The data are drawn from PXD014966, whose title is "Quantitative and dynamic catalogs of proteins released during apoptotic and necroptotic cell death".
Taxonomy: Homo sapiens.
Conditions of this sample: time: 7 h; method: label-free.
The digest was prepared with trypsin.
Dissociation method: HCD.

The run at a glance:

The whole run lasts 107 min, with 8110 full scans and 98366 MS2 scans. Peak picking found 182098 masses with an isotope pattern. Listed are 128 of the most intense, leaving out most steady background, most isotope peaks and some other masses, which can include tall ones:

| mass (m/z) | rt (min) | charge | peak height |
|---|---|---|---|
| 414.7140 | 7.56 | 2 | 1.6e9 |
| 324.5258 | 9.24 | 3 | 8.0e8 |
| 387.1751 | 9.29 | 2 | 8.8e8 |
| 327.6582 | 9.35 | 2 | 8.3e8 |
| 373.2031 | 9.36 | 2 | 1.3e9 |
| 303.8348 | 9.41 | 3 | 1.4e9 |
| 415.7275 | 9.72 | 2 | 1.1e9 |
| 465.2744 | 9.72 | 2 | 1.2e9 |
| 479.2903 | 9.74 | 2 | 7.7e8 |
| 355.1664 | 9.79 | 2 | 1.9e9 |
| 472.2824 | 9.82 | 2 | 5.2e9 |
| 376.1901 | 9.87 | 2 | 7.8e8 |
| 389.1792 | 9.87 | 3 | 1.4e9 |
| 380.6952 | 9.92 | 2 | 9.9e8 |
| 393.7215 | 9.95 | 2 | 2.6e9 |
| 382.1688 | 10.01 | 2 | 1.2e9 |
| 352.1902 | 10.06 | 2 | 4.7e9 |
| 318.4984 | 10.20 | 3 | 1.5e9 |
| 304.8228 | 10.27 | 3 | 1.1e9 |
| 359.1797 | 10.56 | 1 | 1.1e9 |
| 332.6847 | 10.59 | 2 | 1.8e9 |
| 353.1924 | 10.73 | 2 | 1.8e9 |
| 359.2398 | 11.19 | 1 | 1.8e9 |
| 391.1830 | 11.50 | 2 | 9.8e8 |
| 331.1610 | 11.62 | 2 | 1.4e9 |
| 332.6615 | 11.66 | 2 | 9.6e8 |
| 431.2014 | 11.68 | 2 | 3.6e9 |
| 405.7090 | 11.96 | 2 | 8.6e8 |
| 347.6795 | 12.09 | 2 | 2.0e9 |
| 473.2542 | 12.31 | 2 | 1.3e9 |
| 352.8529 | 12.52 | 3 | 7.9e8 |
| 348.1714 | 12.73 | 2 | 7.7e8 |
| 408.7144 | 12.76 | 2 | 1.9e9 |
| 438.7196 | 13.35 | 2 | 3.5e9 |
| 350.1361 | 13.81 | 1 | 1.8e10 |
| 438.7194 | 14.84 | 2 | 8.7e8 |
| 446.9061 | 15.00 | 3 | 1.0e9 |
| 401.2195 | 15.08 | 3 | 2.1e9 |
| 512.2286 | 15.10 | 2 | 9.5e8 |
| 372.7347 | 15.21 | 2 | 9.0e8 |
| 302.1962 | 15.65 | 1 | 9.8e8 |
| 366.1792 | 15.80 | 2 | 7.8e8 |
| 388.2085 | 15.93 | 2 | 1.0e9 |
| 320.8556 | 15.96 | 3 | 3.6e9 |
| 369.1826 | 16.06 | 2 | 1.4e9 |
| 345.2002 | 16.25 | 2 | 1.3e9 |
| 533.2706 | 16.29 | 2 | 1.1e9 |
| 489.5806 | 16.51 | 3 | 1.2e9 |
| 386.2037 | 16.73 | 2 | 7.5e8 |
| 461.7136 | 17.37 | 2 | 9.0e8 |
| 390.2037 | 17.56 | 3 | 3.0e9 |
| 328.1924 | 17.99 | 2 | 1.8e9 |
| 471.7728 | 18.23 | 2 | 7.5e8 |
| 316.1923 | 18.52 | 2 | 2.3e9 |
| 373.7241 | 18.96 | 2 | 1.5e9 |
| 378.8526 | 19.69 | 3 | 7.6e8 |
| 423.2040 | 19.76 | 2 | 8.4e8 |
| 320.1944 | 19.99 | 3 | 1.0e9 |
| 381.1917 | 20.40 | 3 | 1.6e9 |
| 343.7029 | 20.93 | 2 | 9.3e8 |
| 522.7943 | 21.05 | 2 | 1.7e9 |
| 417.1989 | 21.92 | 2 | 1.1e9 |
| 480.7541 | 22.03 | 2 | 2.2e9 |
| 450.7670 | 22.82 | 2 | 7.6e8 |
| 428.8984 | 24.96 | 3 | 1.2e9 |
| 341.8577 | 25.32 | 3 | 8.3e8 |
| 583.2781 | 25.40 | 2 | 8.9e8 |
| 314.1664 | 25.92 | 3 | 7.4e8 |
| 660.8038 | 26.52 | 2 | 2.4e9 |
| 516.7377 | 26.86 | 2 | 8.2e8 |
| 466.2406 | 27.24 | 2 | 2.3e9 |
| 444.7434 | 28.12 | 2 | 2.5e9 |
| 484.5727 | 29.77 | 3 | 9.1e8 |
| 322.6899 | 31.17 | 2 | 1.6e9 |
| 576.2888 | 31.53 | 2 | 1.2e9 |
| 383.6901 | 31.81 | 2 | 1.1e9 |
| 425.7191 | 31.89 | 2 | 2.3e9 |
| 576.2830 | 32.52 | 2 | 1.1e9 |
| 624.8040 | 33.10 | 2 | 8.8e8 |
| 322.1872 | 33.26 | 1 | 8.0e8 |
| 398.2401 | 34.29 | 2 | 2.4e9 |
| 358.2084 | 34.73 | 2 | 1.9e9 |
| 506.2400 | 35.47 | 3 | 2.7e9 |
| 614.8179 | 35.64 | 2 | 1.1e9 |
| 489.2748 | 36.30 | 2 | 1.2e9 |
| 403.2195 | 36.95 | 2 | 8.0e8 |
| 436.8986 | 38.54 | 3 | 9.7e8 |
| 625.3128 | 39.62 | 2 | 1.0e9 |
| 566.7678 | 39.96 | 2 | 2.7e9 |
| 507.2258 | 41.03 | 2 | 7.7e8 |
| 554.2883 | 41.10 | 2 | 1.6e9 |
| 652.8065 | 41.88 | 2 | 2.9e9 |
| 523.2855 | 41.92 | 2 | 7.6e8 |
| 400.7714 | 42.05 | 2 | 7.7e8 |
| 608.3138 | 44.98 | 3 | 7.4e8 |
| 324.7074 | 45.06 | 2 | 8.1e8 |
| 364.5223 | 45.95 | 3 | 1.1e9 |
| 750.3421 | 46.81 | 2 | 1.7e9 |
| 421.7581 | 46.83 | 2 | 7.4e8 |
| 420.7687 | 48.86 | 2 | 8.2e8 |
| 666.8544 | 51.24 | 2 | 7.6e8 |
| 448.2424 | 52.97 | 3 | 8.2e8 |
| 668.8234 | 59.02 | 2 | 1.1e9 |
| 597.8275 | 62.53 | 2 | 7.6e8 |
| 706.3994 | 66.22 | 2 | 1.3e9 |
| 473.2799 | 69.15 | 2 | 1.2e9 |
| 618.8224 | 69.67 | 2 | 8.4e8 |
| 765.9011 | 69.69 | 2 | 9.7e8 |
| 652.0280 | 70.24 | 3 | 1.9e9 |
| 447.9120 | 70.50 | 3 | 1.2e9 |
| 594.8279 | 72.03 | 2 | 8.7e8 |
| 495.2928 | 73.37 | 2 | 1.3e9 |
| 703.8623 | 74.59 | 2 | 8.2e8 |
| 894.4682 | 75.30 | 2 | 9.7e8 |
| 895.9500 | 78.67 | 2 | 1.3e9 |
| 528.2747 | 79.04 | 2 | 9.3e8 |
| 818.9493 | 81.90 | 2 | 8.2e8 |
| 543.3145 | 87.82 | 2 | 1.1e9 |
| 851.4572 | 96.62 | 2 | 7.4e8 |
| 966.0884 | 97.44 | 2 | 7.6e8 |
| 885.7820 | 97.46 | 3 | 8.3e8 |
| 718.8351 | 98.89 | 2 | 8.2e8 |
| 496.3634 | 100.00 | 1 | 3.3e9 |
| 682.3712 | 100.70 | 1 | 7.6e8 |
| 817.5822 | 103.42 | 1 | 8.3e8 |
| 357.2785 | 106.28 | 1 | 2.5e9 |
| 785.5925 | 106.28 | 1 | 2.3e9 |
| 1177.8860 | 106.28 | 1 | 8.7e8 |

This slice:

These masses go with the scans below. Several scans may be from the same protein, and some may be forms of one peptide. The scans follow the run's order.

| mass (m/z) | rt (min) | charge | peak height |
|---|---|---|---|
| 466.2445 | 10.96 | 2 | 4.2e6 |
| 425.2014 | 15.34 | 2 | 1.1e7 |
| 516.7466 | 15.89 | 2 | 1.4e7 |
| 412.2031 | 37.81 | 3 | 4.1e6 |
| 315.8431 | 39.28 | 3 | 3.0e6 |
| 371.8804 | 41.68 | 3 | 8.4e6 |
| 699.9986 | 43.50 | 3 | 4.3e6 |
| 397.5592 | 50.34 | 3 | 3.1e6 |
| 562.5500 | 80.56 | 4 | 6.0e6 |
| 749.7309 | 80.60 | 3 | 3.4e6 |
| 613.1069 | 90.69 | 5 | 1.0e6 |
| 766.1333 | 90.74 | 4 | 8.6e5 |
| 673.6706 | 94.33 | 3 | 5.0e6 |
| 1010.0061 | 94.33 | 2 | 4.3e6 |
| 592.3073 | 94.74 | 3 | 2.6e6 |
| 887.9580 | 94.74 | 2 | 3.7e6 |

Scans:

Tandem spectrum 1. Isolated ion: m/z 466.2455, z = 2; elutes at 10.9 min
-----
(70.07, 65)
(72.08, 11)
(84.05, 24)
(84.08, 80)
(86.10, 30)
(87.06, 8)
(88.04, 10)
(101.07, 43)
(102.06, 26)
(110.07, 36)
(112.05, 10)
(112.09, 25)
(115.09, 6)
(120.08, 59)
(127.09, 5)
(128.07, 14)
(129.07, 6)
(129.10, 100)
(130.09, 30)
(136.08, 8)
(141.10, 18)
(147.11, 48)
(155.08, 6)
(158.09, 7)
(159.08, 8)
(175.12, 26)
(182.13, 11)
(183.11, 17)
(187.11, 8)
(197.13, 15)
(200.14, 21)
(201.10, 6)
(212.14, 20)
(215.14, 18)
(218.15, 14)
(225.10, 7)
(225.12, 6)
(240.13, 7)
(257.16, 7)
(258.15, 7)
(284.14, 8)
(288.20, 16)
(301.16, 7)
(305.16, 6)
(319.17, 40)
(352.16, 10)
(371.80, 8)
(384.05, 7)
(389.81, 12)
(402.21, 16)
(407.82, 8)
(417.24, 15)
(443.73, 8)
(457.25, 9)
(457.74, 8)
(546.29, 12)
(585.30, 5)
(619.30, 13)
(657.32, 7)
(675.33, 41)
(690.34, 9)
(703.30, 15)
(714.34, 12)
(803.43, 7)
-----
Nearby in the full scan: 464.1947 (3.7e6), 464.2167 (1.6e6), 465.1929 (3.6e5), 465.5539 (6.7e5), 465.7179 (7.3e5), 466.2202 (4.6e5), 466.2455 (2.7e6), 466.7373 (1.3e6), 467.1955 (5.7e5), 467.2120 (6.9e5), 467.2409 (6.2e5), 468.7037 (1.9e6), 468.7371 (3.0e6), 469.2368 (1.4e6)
Assignments: 147.11 (y1 +K), 218.15 (y2 +A), 546.29 (y5 +QEA), 675.33 (y6 +E), 257.16 (b2 +KQ), 714.34 (b6), 129.10 (y1-H2O), 130.09 (y1-NH3), 200.14 (y2-H2O), 657.32 (y6-H2O), 240.13 (b2-NH3), 457.25 (precursor-H2O^2), 457.74 (precursor-NH3^2), 84.05 (E-H2O immonium), 84.08 (K-NH3 immonium), 101.07 (Q immonium), 102.06 (E immonium)
Plausible peptides:
- KQEQEAAK 0.90
From: Cysteine--tRNA ligase, cytoplasmic (CARS1, P49589)

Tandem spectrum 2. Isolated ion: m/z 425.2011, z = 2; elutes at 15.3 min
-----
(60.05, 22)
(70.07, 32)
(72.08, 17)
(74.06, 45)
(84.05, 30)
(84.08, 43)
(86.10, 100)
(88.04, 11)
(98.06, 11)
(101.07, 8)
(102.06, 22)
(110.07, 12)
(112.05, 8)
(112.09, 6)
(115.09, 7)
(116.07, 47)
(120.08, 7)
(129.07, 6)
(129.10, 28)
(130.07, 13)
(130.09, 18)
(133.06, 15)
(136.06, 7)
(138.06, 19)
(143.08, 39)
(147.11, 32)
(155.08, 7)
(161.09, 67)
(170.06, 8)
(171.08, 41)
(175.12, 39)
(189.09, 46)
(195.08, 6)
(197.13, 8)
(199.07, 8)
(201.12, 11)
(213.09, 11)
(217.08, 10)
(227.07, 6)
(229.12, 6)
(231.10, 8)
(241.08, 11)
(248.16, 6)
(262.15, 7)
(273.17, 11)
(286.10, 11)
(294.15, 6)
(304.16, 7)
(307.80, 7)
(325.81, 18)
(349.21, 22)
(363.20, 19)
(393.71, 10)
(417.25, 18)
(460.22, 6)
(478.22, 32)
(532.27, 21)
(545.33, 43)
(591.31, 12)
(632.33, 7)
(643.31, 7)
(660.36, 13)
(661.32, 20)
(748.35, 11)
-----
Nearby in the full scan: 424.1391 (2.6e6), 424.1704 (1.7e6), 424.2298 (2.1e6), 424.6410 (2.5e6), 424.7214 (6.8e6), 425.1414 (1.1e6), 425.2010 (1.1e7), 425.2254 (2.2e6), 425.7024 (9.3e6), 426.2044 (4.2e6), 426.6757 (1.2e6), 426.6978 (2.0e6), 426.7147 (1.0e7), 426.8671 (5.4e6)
Assignments: 175.12 (y1 +R), 304.16 (y2 +E), 417.25 (y3 +I), 532.27 (y4 +D), 661.32 (y5 +E), 748.35 (y6 +S), 189.09 (b2 +TS), 643.31 (y5-H2O), 171.08 (b2-H2O), 74.06 (a1), 161.09 (a2), 60.05 (S immonium), 84.05 (E-H2O immonium), 86.10 (L/I immonium), 88.04 (D immonium), 102.06 (E immonium), 112.09 (R-NH3 immonium)
Plausible peptides:
- TSEDIER 0.85
- TSEEQQK 0.10
More than one sequence is compatible with the scan.
From: Telomere length regulation protein TEL2 homolog (TELO2, Q9Y4R8)

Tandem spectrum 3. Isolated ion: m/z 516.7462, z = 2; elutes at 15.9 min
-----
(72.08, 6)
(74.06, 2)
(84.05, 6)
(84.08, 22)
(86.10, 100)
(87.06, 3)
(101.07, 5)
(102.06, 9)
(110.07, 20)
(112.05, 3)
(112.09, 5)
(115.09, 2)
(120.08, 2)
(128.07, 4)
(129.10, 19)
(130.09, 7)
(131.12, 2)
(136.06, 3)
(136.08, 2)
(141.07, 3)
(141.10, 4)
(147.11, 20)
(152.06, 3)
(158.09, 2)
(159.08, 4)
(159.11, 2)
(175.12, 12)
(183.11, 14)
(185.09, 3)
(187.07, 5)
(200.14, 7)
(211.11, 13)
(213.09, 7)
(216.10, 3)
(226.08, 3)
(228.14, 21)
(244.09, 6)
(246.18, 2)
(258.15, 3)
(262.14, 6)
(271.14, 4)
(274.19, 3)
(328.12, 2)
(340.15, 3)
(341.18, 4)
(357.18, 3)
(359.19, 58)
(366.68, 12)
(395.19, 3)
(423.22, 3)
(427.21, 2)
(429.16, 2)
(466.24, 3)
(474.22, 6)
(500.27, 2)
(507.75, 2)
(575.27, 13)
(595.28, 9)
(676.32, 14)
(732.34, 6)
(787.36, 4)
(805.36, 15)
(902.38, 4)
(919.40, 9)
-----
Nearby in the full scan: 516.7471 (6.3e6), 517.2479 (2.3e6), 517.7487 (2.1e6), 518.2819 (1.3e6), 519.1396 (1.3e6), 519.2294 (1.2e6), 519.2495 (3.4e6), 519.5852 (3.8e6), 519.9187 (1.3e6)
Assignments: 147.11 (y1 +K), 262.14 (y2 +D), 359.19 (y3 +P), 474.22 (y4 +D), 575.27 (y5 +T), 676.32 (y6 +T), 805.36 (y7 +E), 919.40 (y8 +N), 228.14 (b2 +LN), 357.18 (b3 +E), 129.10 (y1-H2O), 130.09 (y1-NH3), 341.18 (y3-H2O), 902.38 (y8-NH3), 211.11 (b2-NH3), 340.15 (b3-NH3), 200.14 (a2), 185.09 (internal DP-CO), 213.09 (internal DP), 216.10 (internal NE-CO), 226.08 (internal NE-H2O), 244.09 (internal NE), 328.12 (internal DPD), 429.16 (internal TDPD), 74.06 (T immonium), 84.05 (E-H2O immonium), 84.08 (K-NH3 immonium), 86.10 (L/I immonium), 87.06 (N immonium), 102.06 (E immonium)
Plausible peptides:
- LNETTDPDK 0.99
From: Cysteine--tRNA ligase, cytoplasmic (CARS1, P49589)

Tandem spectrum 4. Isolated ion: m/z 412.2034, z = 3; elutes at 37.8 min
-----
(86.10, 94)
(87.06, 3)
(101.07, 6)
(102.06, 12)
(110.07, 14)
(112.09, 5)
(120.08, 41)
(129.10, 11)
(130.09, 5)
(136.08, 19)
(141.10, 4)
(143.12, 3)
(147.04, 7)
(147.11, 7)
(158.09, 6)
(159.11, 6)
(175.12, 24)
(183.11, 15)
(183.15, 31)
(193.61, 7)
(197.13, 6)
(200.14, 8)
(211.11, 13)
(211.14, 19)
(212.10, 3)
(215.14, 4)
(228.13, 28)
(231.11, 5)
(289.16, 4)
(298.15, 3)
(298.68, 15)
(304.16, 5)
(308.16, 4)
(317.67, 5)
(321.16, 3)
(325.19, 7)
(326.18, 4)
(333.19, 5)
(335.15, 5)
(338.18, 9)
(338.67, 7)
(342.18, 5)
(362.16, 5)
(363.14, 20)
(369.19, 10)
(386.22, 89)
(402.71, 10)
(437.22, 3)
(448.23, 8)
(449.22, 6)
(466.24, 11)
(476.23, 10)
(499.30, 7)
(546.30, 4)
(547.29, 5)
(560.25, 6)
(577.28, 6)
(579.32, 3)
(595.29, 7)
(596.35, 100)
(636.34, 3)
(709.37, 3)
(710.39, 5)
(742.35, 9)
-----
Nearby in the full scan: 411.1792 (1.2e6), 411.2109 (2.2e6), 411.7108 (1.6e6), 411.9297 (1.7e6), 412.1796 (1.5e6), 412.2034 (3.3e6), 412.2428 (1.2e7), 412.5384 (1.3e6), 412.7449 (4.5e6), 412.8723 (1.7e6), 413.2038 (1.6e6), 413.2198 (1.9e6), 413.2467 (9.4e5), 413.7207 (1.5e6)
Assignments: 175.12 (y1 +R), 338.18 (y2 +Y), 466.24 (y3 +Q), 595.29 (y4 +E), 742.35 (y5 +F), 449.22 (b7^2), 158.09 (y1-NH3), 321.16 (y2-NH3), 448.23 (y3-H2O), 577.28 (y4-H2O), 362.16 (b3-H2O), 363.14 (b3-NH3), 476.23 (b4-NH3), 101.07 (a1), 86.10 (L/I immonium), 87.06 (N immonium), 102.06 (E immonium), 110.07 (H immonium), 112.09 (R-NH3 immonium), 120.08 (F immonium), 136.08 (Y immonium)
Plausible peptides:
- QNHLFEQYR 0.99
From: Cysteine--tRNA ligase, cytoplasmic (CARS1, P49589)
Apparently also in the isolation window: INPLPGGR (2+), giving 228.13 (b2), 289.16 (y3), 325.19 (b3), 386.22 (y4), 499.30 (y5), 596.35 (y6), 710.39 (y7)

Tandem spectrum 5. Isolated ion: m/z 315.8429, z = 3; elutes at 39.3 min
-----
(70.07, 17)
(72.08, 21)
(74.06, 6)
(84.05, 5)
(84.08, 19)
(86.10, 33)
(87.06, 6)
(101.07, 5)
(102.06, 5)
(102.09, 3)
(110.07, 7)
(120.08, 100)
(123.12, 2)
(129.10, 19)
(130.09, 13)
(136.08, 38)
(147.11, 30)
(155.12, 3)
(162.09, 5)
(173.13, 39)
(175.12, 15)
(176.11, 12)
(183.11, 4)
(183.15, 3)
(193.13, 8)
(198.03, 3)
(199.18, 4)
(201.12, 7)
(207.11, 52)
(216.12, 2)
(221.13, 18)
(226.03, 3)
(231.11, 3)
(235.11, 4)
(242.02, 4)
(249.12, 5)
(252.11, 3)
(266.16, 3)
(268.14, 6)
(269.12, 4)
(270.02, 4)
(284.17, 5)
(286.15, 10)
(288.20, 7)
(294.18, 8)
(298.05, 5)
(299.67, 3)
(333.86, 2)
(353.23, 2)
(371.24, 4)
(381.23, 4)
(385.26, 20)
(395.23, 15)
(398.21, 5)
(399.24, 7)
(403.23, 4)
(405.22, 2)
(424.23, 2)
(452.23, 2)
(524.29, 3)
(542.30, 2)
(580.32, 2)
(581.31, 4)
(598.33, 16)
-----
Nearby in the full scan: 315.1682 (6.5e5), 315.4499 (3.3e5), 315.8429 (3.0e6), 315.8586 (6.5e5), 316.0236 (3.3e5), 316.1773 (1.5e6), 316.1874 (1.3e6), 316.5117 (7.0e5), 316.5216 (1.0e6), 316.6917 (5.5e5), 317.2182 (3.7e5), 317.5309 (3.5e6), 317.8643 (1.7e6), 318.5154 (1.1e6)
Assignments: 147.11 (y1 +K), 74.06 (y1^2), 284.17 (y2 +H), 398.21 (y3 +N), 598.33 (y5 +SL), 299.67 (y5^2), 249.12 (b2 +FT), 129.10 (y1-H2O), 130.09 (y1-NH3), 266.16 (y2-H2O), 580.32 (y5-H2O), 581.31 (y5-NH3), 231.11 (b2-H2O), 221.13 (a2), 173.13 (internal TV-CO), 183.11 (internal TV-H2O), 201.12 (internal TV), 252.11 (internal NH), 452.23 (internal SLNH), 72.08 (V immonium), 84.08 (K-NH3 immonium), 86.10 (L/I immonium), 87.06 (N immonium), 110.07 (H immonium), 120.08 (F immonium)
Plausible peptides:
- FTVSLNHK 0.99
From: Arf-GAP with coiled-coil, ANK repeat and PH domain-containing protein 1 (ACAP1, Q15027)

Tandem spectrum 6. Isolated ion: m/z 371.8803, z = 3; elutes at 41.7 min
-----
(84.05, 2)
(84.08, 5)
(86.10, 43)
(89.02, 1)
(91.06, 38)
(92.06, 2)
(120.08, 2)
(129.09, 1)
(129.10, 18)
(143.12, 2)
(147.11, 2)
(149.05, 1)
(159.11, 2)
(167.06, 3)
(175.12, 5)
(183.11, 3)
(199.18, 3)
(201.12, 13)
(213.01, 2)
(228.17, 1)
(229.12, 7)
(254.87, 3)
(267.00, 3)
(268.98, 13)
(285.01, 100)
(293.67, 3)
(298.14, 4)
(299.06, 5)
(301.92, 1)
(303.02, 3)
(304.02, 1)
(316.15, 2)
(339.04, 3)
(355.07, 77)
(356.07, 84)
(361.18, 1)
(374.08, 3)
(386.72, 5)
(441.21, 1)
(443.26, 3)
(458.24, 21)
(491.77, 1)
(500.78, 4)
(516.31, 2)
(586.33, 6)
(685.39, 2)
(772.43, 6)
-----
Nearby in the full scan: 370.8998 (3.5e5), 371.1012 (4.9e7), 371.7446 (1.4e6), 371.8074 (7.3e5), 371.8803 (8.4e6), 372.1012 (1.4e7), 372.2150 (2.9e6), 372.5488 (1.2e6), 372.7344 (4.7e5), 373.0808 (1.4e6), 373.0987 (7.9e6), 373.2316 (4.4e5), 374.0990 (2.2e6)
Assignments: 175.12 (y1 +R), 361.18 (y3 +GE), 458.24 (y4 +P), 586.33 (y5 +K), 293.67 (y5^2), 685.39 (y6 +V), 772.43 (y7 +S), 386.72 (y7^2), 443.26 (y8^2 +L), 500.78 (y9^2 +D), 229.12 (b2 +ID), 441.21 (y4-NH3), 491.77 (y9-H2O^2), 201.12 (a2), 298.14 (internal DLS-H2O), 316.15 (internal DLS), 84.05 (E-H2O immonium), 84.08 (K-NH3 immonium), 86.10 (L/I immonium)
Plausible peptides:
- IDLSVKPGER 0.99
From: WD repeat- and FYVE domain-containing protein 4 (WDFY4, Q6ZS81)

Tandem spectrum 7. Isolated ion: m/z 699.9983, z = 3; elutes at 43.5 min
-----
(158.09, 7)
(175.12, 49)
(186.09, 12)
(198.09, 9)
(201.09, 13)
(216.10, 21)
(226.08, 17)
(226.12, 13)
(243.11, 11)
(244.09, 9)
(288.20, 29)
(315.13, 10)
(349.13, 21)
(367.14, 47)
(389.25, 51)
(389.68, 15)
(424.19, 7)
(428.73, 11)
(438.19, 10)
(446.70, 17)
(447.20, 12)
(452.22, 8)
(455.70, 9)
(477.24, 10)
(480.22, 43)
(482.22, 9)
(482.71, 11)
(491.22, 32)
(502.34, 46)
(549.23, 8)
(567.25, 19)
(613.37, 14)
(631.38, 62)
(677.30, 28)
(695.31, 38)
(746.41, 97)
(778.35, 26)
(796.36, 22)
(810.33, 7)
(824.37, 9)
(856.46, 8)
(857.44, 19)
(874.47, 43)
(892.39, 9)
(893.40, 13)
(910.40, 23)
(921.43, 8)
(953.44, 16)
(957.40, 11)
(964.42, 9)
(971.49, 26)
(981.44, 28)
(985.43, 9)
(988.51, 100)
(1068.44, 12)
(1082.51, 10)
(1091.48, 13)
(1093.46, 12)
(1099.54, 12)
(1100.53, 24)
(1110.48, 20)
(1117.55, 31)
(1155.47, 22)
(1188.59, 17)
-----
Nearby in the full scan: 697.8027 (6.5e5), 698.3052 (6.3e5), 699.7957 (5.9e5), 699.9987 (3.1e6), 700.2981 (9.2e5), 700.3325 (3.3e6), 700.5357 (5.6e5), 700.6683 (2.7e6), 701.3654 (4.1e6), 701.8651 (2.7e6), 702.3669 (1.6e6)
Assignments: 175.12 (y1 +R), 288.20 (y2 +L), 389.25 (y3 +T), 502.34 (y4 +L), 631.38 (y5 +E), 746.41 (y6 +D), 874.47 (y7 +Q), 988.51 (y8 +N), 1117.55 (y9 +E), 1188.59 (y10 +A), 367.14 (b3 +NDH), 480.22 (b4 +I), 567.25 (b5 +S), 695.31 (b6 +Q), 796.36 (b7 +T), 910.40 (b8 +N), 455.70 (b8^2), 981.44 (b9 +A), 491.22 (b9^2), 1110.48 (b10 +E), 158.09 (y1-NH3), 613.37 (y5-H2O), 857.44 (y7-NH3), 428.73 (y7-H2O^2), 971.49 (y8-NH3), 1099.54 (y9-H2O), 1100.53 (y9-NH3), 349.13 (b3-H2O), 677.30 (b6-H2O), 778.35 (b7-H2O), 389.68 (b7-H2O^2), 892.39 (b8-H2O), 446.70 (b8-H2O^2), 447.20 (b8-NH3^2), 964.42 (b9-NH3), 482.22 (b9-H2O^2), 482.71 (b9-NH3^2), 1093.46 (b10-NH3), 452.22 (a4), 953.44 (a9), 186.09 (internal NA), 198.09 (internal SQ-H2O), 201.09 (internal AE), 216.10 (internal SQ), 226.08 (internal EN-H2O), 243.11 (internal NQ), 244.09 (internal EN), 315.13 (internal NAE)
Plausible peptides:
- NDHISQTNAENQDELTLR 0.99
From: WD repeat- and FYVE domain-containing protein 4 (WDFY4, Q6ZS81)

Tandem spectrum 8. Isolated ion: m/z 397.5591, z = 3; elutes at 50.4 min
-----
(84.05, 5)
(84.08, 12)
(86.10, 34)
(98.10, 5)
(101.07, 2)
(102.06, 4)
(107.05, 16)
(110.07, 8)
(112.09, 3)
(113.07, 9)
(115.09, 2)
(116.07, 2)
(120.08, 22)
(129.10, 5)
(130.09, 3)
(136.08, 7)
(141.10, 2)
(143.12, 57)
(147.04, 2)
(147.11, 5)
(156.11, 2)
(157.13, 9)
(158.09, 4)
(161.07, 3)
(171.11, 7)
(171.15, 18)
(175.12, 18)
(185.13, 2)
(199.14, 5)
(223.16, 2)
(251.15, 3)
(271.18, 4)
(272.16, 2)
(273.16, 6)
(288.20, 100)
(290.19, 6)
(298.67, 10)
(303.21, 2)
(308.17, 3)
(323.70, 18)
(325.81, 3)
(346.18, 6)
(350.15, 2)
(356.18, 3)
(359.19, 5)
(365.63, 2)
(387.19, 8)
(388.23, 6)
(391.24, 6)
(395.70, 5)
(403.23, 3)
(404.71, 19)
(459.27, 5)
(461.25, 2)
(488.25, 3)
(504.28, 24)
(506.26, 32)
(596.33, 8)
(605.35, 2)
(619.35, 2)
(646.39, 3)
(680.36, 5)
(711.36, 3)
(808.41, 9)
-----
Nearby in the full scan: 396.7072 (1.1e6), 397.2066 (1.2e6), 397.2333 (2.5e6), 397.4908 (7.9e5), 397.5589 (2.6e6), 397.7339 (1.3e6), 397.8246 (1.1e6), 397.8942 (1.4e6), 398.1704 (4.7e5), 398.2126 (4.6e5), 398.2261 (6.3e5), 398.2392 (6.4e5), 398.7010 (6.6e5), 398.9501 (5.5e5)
Assignments: 175.12 (y1 +R), 346.18 (y3 +GN), 459.27 (y4 +L), 596.33 (y5 +H), 298.67 (y5^2), 711.36 (y6 +D), 356.18 (y6^2), 808.41 (y7 +P), 404.71 (y7^2), 461.25 (y8^2 +L), 199.14 (b2 +VV), 158.09 (y1-NH3), 395.70 (y7-H2O^2), 488.25 (y9-NH3^2), 171.15 (a2), 308.17 (internal HLG), 350.15 (internal PDH), 86.10 (L/I immonium), 110.07 (H immonium), 112.09 (R-NH3 immonium)
Plausible peptides:
- VVALPDHLGNR 0.99
From: Telomere length regulation protein TEL2 homolog (TELO2, Q9Y4R8)

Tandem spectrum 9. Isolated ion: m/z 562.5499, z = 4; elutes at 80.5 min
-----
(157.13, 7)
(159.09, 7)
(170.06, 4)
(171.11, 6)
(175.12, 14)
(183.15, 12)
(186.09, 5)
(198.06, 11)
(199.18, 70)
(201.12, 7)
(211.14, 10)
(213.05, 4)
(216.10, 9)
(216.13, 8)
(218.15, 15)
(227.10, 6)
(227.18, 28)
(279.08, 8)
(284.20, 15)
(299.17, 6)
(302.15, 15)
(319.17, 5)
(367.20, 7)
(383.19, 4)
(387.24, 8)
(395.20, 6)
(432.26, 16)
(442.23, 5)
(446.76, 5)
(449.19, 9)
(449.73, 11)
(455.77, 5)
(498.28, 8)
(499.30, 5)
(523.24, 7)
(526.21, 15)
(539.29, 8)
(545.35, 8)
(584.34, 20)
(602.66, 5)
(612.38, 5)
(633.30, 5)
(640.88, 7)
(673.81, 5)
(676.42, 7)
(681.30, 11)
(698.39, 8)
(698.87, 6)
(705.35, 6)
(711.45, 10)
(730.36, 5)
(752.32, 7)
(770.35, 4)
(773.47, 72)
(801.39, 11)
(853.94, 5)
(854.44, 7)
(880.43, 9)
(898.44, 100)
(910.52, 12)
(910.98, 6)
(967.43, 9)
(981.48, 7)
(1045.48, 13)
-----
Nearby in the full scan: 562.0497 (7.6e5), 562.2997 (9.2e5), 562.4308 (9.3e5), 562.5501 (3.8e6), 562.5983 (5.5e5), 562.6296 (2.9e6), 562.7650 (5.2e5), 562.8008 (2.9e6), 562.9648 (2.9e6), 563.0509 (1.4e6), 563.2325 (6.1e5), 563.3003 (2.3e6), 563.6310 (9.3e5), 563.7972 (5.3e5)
Assignments: 175.12 (y1 +R), 676.42 (y6), 773.47 (y7 +P), 387.24 (y7^2), 910.52 (y8 +H), 455.77 (y8^2), 584.34 (y11^2 +GSL), 640.88 (y12^2 +L), 698.39 (y13^2 +D), 602.66 (y17^3), 216.13 (b2 +SK), 442.23 (b4 +PE), 539.29 (b5 +P), 967.43 (b9), 705.35 (b7-H2O), 898.44 (b18-NH3^2), 395.20 (internal GSLH), 526.21 (internal PPSED)
Plausible peptides:
- SKPEPPSEDLGSLHPGALLFR 0.99
From: Arf-GAP with coiled-coil, ANK repeat and PH domain-containing protein 1 (ACAP1, Q15027)

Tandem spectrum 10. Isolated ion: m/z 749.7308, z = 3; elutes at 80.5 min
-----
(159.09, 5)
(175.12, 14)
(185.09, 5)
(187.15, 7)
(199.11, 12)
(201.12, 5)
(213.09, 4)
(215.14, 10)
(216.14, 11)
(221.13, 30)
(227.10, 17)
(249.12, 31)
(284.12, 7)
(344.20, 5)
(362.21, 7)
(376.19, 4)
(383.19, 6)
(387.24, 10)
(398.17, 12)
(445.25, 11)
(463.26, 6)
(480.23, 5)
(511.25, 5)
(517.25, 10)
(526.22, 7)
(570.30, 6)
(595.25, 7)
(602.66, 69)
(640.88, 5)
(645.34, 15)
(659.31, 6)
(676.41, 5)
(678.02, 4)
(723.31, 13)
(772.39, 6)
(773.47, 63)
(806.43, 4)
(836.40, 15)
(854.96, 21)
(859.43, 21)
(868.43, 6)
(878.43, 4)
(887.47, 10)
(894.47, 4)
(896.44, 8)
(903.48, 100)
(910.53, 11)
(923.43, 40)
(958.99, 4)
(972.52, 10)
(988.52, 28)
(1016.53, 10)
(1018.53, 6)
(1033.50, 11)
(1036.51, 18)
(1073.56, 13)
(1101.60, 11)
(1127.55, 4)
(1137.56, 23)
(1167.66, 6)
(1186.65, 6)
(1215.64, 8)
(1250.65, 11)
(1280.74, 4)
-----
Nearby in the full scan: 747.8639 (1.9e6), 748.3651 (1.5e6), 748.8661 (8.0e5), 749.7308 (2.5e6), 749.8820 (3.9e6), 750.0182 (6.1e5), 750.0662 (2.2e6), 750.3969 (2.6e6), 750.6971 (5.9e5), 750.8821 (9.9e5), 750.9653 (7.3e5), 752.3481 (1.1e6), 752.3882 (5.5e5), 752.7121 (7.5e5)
Same neutral mass as scan 9, in a different charge state and at about the same time. Recurring here: scan 9's b2, y1, y6, y7, y7^2, y8 and y12^2.
Assignments: 175.12 (y1 +R), 676.41 (y6), 773.47 (y7 +P), 387.24 (y7^2), 910.53 (y8 +H), 1167.66 (y11 +GSL), 1280.74 (y12 +L), 640.88 (y12^2), 806.43 (y15^2 +SED), 854.96 (y16^2 +P), 903.48 (y17^2 +P), 1016.53 (y19^2 +PE), 678.02 (y19^3), 216.14 (b2 +SK), 1137.56 (b11), 894.47 (y17-H2O^2), 958.99 (y18-H2O^2), 199.11 (b2-NH3), 526.22 (internal PPSED)
Plausible peptides:
- SKPEPPSEDLGSLHPGALLFR 0.99
From: Arf-GAP with coiled-coil, ANK repeat and PH domain-containing protein 1 (ACAP1, Q15027)

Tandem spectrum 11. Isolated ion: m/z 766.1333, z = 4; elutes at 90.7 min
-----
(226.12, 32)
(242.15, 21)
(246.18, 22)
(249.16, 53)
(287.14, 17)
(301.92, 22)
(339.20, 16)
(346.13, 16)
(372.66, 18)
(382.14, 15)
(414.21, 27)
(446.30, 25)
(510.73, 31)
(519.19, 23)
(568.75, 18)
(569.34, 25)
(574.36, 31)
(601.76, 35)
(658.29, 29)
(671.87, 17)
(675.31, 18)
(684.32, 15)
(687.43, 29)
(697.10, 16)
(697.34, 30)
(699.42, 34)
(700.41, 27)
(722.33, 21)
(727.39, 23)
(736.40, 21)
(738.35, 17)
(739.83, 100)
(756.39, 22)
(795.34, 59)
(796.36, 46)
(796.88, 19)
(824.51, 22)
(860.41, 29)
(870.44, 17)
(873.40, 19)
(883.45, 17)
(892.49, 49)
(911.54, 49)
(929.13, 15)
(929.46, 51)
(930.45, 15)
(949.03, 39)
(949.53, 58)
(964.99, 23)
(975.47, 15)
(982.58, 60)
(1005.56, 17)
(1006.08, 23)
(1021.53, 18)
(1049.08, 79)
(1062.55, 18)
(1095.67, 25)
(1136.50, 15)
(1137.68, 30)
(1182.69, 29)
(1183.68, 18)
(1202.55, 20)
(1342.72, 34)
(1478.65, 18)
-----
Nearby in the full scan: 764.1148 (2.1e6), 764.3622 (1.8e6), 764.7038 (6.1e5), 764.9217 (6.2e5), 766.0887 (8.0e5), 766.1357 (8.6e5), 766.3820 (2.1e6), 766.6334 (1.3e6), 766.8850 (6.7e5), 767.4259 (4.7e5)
Assignments: 246.18 (y2 +VK), 446.30 (y4 +SL), 574.36 (y5 +Q), 687.43 (y6 +I), 824.51 (y7 +H), 911.54 (y8 +S), 982.58 (y9 +A), 1095.67 (y10 +L), 1182.69 (y11 +S), 1342.72 (y12 +C(+57.02)), 671.87 (y12^2), 964.99 (y17^2), 1021.53 (y18^2 +L), 756.39 (y20^3 +PQ), 883.45 (y23^3 +EDH), 929.13 (y24^3 +H), 697.10 (y24^4), 414.21 (b3 +LYH), 658.29 (b5 +ED), 795.34 (b6 +H), 510.73 (b8^2 +PQ), 675.31 (b11^2 +LSE), 1478.65 (b12 +E), 739.83 (b12^2), 796.36 (b13^2 +I), 860.41 (b14^2 +Q), 727.39 (y13-NH3^2), 1202.55 (b10-H2O), 249.16 (a2), 226.12 (internal PQ), 242.15 (internal QL), 339.20 (internal PQL), 346.13 (internal SEE), 382.14 (internal HED), 519.19 (internal HEDH)
Plausible peptides:
- LYHEDHPQLSEEIQC(+57.02)SLASHIQSLVK 0.99
From: WD repeat- and FYVE domain-containing protein 4 (WDFY4, Q6ZS81)

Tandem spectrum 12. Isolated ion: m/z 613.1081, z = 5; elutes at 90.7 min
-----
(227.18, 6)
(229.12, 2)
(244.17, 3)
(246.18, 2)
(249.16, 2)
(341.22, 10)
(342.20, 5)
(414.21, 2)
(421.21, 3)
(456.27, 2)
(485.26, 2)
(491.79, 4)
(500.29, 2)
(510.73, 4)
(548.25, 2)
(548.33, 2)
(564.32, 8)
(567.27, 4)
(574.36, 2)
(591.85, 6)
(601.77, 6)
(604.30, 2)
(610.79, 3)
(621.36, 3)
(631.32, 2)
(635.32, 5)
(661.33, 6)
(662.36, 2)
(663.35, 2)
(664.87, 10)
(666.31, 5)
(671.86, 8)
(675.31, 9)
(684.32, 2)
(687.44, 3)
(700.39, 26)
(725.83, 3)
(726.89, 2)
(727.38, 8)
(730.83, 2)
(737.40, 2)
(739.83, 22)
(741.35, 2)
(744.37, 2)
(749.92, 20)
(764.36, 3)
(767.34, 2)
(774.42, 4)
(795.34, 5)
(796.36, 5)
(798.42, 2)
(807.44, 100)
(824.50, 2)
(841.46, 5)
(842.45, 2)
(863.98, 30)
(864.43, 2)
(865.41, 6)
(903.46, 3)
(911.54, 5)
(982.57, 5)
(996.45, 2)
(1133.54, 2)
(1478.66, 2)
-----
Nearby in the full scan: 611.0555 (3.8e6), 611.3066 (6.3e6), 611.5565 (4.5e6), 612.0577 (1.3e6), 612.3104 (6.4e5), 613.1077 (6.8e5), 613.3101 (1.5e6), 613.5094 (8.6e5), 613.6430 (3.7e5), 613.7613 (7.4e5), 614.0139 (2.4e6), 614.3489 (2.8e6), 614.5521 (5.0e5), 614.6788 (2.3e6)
Same neutral mass as scan 11, at another charge and at about the same time. Shared peaks include that scan's b13^2, y2, y5, y6, y7, y8, y9 and y12^2.
Assignments: 246.18 (y2 +VK), 574.36 (y5 +QSL), 687.44 (y6 +I), 824.50 (y7 +H), 911.54 (y8 +S), 456.27 (y8^2), 982.57 (y9 +A), 491.79 (y9^2), 548.33 (y10^2 +L), 591.85 (y11^2 +S), 671.86 (y12^2 +C(+57.02)), 414.21 (b3 +LYH), 795.34 (b6 +EDH), 510.73 (b8^2 +PQ), 1133.54 (b9 +L), 567.27 (b9^2), 610.79 (b10^2 +S), 675.31 (b11^2 +E), 1478.66 (b12 +E), 739.83 (b12^2), 796.36 (b13^2 +I), 663.35 (y12-NH3^2), 726.89 (y13-H2O^2), 727.38 (y13-NH3^2), 666.31 (b11-H2O^2), 730.83 (b12-H2O^2), 249.16 (a2)
Plausible peptides:
- LYHEDHPQLSEEIQC(+57.02)SLASHIQSLVK 0.99
From: WD repeat- and FYVE domain-containing protein 4 (WDFY4, Q6ZS81)

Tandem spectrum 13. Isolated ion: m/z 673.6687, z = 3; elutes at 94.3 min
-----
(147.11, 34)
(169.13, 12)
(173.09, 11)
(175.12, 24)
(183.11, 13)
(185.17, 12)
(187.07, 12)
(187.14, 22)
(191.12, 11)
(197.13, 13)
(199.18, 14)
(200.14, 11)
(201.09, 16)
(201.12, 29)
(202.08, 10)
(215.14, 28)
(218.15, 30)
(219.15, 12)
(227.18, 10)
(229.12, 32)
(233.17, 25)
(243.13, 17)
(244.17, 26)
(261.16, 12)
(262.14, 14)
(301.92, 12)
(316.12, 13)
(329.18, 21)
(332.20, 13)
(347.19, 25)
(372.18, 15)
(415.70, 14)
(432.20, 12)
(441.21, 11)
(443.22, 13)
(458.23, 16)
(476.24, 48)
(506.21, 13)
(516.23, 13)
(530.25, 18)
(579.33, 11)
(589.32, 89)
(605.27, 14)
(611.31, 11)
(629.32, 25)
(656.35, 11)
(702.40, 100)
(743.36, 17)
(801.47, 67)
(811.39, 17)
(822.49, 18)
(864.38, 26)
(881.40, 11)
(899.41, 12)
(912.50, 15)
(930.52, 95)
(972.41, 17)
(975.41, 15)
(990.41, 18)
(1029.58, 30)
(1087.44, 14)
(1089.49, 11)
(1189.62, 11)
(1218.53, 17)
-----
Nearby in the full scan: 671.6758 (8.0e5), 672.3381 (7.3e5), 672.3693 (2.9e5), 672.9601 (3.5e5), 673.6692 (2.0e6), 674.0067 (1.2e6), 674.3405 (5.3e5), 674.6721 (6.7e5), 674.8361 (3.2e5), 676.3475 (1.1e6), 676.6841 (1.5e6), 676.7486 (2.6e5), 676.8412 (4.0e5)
Assignments: 147.11 (y1 +K), 218.15 (y2 +A), 347.19 (y3 +E), 476.24 (y4 +E), 589.32 (y5 +L), 702.40 (y6 +L), 801.47 (y7 +V), 930.52 (y8 +E), 1029.58 (y9 +V), 1189.62 (y10 +C(+57.02)), 215.14 (b2 +LT), 530.25 (b5 +GEE), 629.32 (b6 +V), 743.36 (b7 +N), 990.41 (b9 +SC(+57.02)), 1089.49 (b10 +V), 1218.53 (b11 +E), 200.14 (y2-H2O), 201.12 (y2-NH3), 329.18 (y3-H2O), 458.23 (y4-H2O), 912.50 (y8-H2O), 197.13 (b2-H2O), 611.31 (b6-H2O), 972.41 (b9-H2O), 187.14 (a2), 244.17 (a3), 173.09 (internal EA-CO), 187.07 (internal GE), 199.18 (internal LL-CO), 201.09 (internal EA), 202.08 (internal NS), 227.18 (internal LL), 229.12 (internal EV), 243.13 (internal LE), 316.12 (internal GEE), 372.18 (internal LEE)
Plausible peptides:
- LTGEEVNSC(+57.02)VEVLLEEAK 0.99
From: Cysteine--tRNA ligase, cytoplasmic (CARS1, P49589)

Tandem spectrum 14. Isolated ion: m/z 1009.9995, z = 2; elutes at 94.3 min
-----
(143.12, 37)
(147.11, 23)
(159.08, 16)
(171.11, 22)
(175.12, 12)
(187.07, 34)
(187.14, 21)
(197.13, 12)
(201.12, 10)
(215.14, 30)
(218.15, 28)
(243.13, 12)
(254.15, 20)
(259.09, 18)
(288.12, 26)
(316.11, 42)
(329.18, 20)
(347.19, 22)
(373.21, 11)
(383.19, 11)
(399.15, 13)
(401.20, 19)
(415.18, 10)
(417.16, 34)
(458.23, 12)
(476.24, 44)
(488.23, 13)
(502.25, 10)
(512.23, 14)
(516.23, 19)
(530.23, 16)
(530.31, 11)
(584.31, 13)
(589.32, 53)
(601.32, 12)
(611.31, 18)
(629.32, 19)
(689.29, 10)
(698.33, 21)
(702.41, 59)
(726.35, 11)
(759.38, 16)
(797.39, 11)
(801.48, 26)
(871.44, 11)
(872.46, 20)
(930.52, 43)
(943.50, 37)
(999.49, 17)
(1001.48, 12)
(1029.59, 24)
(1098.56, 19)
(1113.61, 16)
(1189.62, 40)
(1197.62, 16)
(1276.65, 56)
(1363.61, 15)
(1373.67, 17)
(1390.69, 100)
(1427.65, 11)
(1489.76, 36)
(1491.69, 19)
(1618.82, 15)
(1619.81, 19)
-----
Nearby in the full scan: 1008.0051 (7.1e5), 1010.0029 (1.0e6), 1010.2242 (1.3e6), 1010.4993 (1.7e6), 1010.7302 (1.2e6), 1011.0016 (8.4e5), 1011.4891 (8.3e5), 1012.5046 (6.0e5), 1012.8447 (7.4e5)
Same neutral mass as scan 13, in a different charge state and at about the same time. Shared peaks include scan 13's y3, y4, y5, y6, y7, y8, y9 and y10.
Assignments: 147.11 (y1 +K), 218.15 (y2 +A), 347.19 (y3 +E), 476.24 (y4 +E), 589.32 (y5 +L), 702.41 (y6 +L), 801.48 (y7 +V), 930.52 (y8 +E), 1029.59 (y9 +V), 1189.62 (y10 +C(+57.02)), 1276.65 (y11 +S), 1390.69 (y12 +N), 1489.76 (y13 +V), 1618.82 (y14 +E), 215.14 (b2 +LT), 401.20 (b4 +GE), 629.32 (b6 +EV), 201.12 (y2-NH3), 329.18 (y3-H2O), 458.23 (y4-H2O), 1373.67 (y12-NH3), 197.13 (b2-H2O), 254.15 (b3-H2O), 383.19 (b4-H2O), 512.23 (b5-H2O), 611.31 (b6-H2O), 187.14 (a2), 373.21 (a4), 601.32 (a6), 159.08 (internal TG), 187.07 (internal GE), 243.13 (internal LE), 259.09 (internal EE), 288.12 (internal TGE), 316.11 (internal GEE), 415.18 (internal GEEV), 417.16 (internal TGEE), 1619.81 (y14 13C)
Plausible peptides:
- LTGEEVNSC(+57.02)VEVLLEEAK 0.99
From: Cysteine--tRNA ligase, cytoplasmic (CARS1, P49589)

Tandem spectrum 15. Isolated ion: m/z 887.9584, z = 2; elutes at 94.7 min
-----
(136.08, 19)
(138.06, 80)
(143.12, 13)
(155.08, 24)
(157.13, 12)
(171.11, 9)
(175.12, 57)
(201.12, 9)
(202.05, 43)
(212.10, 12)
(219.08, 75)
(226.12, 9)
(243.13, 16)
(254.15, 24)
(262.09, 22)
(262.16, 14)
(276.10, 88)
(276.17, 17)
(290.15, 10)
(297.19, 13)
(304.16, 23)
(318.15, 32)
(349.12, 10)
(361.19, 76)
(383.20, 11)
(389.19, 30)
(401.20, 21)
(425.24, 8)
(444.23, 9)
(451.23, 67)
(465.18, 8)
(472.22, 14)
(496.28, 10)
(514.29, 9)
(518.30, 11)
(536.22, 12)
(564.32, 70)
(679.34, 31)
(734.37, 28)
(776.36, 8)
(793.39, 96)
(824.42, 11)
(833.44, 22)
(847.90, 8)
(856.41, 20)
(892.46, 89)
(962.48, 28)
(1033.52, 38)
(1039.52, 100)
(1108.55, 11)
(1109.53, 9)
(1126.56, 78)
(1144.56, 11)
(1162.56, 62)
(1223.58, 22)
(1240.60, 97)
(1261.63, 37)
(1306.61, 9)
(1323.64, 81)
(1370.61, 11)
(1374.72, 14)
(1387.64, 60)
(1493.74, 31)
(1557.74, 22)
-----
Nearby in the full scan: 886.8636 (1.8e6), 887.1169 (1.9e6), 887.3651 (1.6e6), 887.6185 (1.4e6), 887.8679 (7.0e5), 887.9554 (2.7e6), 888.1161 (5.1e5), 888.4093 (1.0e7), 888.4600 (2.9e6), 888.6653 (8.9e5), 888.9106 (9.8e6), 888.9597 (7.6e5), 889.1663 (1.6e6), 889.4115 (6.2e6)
Assignments: 175.12 (y1 +R), 276.17 (y2 +T), 518.30 (y4 +LE), 734.37 (y6 +SE), 833.44 (y7 +V), 962.48 (y8 +E), 1033.52 (y9 +A), 1162.56 (y10 +E), 1261.63 (y11 +V), 1374.72 (y12 +L), 401.20 (b4), 514.29 (b5 +L), 1144.56 (y10-H2O), 679.34 (y12-NH3^2), 254.15 (b3-H2O), 383.20 (b4-H2O), 496.28 (b5-H2O)
Plausible peptides:
- ASIELVEAEVSELETR 0.99
From: Arf-GAP with coiled-coil, ANK repeat and PH domain-containing protein 1 (ACAP1, Q15027)

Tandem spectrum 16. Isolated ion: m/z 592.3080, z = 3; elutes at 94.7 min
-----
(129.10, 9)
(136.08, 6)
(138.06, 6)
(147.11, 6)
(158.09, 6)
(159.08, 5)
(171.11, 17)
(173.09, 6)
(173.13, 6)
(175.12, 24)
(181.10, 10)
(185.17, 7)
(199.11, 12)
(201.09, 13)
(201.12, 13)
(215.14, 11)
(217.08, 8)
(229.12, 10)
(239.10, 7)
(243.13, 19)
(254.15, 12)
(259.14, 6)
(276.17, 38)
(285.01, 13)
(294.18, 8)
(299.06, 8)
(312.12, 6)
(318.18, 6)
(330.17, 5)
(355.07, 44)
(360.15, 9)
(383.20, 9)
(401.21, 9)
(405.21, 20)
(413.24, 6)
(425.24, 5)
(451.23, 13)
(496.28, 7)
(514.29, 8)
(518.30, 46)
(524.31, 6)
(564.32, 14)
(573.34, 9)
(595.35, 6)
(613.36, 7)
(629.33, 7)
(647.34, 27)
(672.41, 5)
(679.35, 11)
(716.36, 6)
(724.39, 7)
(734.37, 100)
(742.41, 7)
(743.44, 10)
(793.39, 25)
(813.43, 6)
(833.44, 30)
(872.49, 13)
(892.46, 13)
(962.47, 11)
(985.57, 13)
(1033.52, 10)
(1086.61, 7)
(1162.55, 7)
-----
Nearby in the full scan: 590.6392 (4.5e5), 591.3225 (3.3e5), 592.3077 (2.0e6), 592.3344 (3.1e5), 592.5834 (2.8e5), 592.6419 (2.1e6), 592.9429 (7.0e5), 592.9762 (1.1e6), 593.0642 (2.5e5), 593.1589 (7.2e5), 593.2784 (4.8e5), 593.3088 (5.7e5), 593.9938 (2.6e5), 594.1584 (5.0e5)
Same neutral mass as scan 15, at another charge and at about the same time. The peaks in common include scan 15's y1, y2, y4, y6, y7, y8, y9 and y10.
Assignments: 175.12 (y1 +R), 276.17 (y2 +T), 405.21 (y3 +E), 518.30 (y4 +L), 647.34 (y5 +E), 734.37 (y6 +S), 833.44 (y7 +V), 962.47 (y8 +E), 1033.52 (y9 +A), 1162.55 (y10 +E), 159.08 (b2 +AS), 401.21 (b4 +IE), 514.29 (b5 +L), 613.36 (b6 +V), 742.41 (b7 +E), 813.43 (b8 +A), 158.09 (y1-NH3), 259.14 (y2-NH3), 629.33 (y5-H2O), 716.36 (y6-H2O), 679.35 (y12-NH3^2), 254.15 (b3-H2O), 383.20 (b4-H2O), 496.28 (b5-H2O), 595.35 (b6-H2O), 724.39 (b7-H2O), 173.09 (internal EA-CO), 173.13 (internal SI-CO), 201.09 (internal EA), 201.12 (internal SI), 215.14 (internal IE-CO), 217.08 (internal SE), 229.12 (internal VE), 243.13 (internal IE), 330.17 (internal SIE), 413.24 (internal LVEA)
Plausible peptides:
- ASIELVEAEVSELETR 0.99
From: Arf-GAP with coiled-coil, ANK repeat and PH domain-containing protein 1 (ACAP1, Q15027)

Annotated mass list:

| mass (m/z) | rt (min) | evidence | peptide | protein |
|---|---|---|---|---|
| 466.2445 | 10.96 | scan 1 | KQEQEAAK | CARS1 |
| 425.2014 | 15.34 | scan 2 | TSEDIER | TELO2 |
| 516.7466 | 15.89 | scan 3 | LNETTDPDK | CARS1 |
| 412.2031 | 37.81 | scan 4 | QNHLFEQYR | CARS1 |
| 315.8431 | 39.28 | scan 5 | FTVSLNHK | ACAP1 |
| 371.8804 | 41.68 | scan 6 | IDLSVKPGER | WDFY4 |
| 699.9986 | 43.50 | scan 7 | NDHISQTNAENQDELTLR | WDFY4 |
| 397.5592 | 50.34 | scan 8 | VVALPDHLGNR | TELO2 |
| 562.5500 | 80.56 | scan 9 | SKPEPPSEDLGSLHPGALLFR | ACAP1 |
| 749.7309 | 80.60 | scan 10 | SKPEPPSEDLGSLHPGALLFR | ACAP1 |
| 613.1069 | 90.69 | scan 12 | LYHEDHPQLSEEIQC(+57.02)SLASHIQSLVK | WDFY4 |
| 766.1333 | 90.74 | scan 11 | LYHEDHPQLSEEIQC(+57.02)SLASHIQSLVK | WDFY4 |
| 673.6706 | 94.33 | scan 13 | LTGEEVNSC(+57.02)VEVLLEEAK | CARS1 |
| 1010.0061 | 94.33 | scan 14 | LTGEEVNSC(+57.02)VEVLLEEAK | CARS1 |
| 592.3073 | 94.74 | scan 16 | ASIELVEAEVSELETR | ACAP1 |
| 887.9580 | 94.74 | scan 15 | ASIELVEAEVSELETR | ACAP1 |

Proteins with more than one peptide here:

- Scans 1, 3, 4, 13 and 14: 4 peptides of Cysteine--tRNA ligase, cytoplasmic (CARS1, P49589). These scans cover residues 108-116, 140-148, 174-191 and 672-679 of its 748 residues.
- Scans 2 and 8: 2 peptides of Telomere length regulation protein TEL2 homolog (TELO2, Q9Y4R8). These scans cover residues 160-170 and 524-530 of its 837 residues.
- Scans 5, 9, 10, 15 and 16: 3 peptides of Arf-GAP with coiled-coil, ANK repeat and PH domain-containing protein 1 (ACAP1, Q15027). These scans cover residues 19-34, 83-90 and 557-577 of its 740 residues.
- Scans 6, 7, 11 and 12: 3 peptides of WD repeat- and FYVE domain-containing protein 4 (WDFY4, Q6ZS81). These scans cover residues 844-869, 2143-2152 and 2322-2339 of its 3184 residues.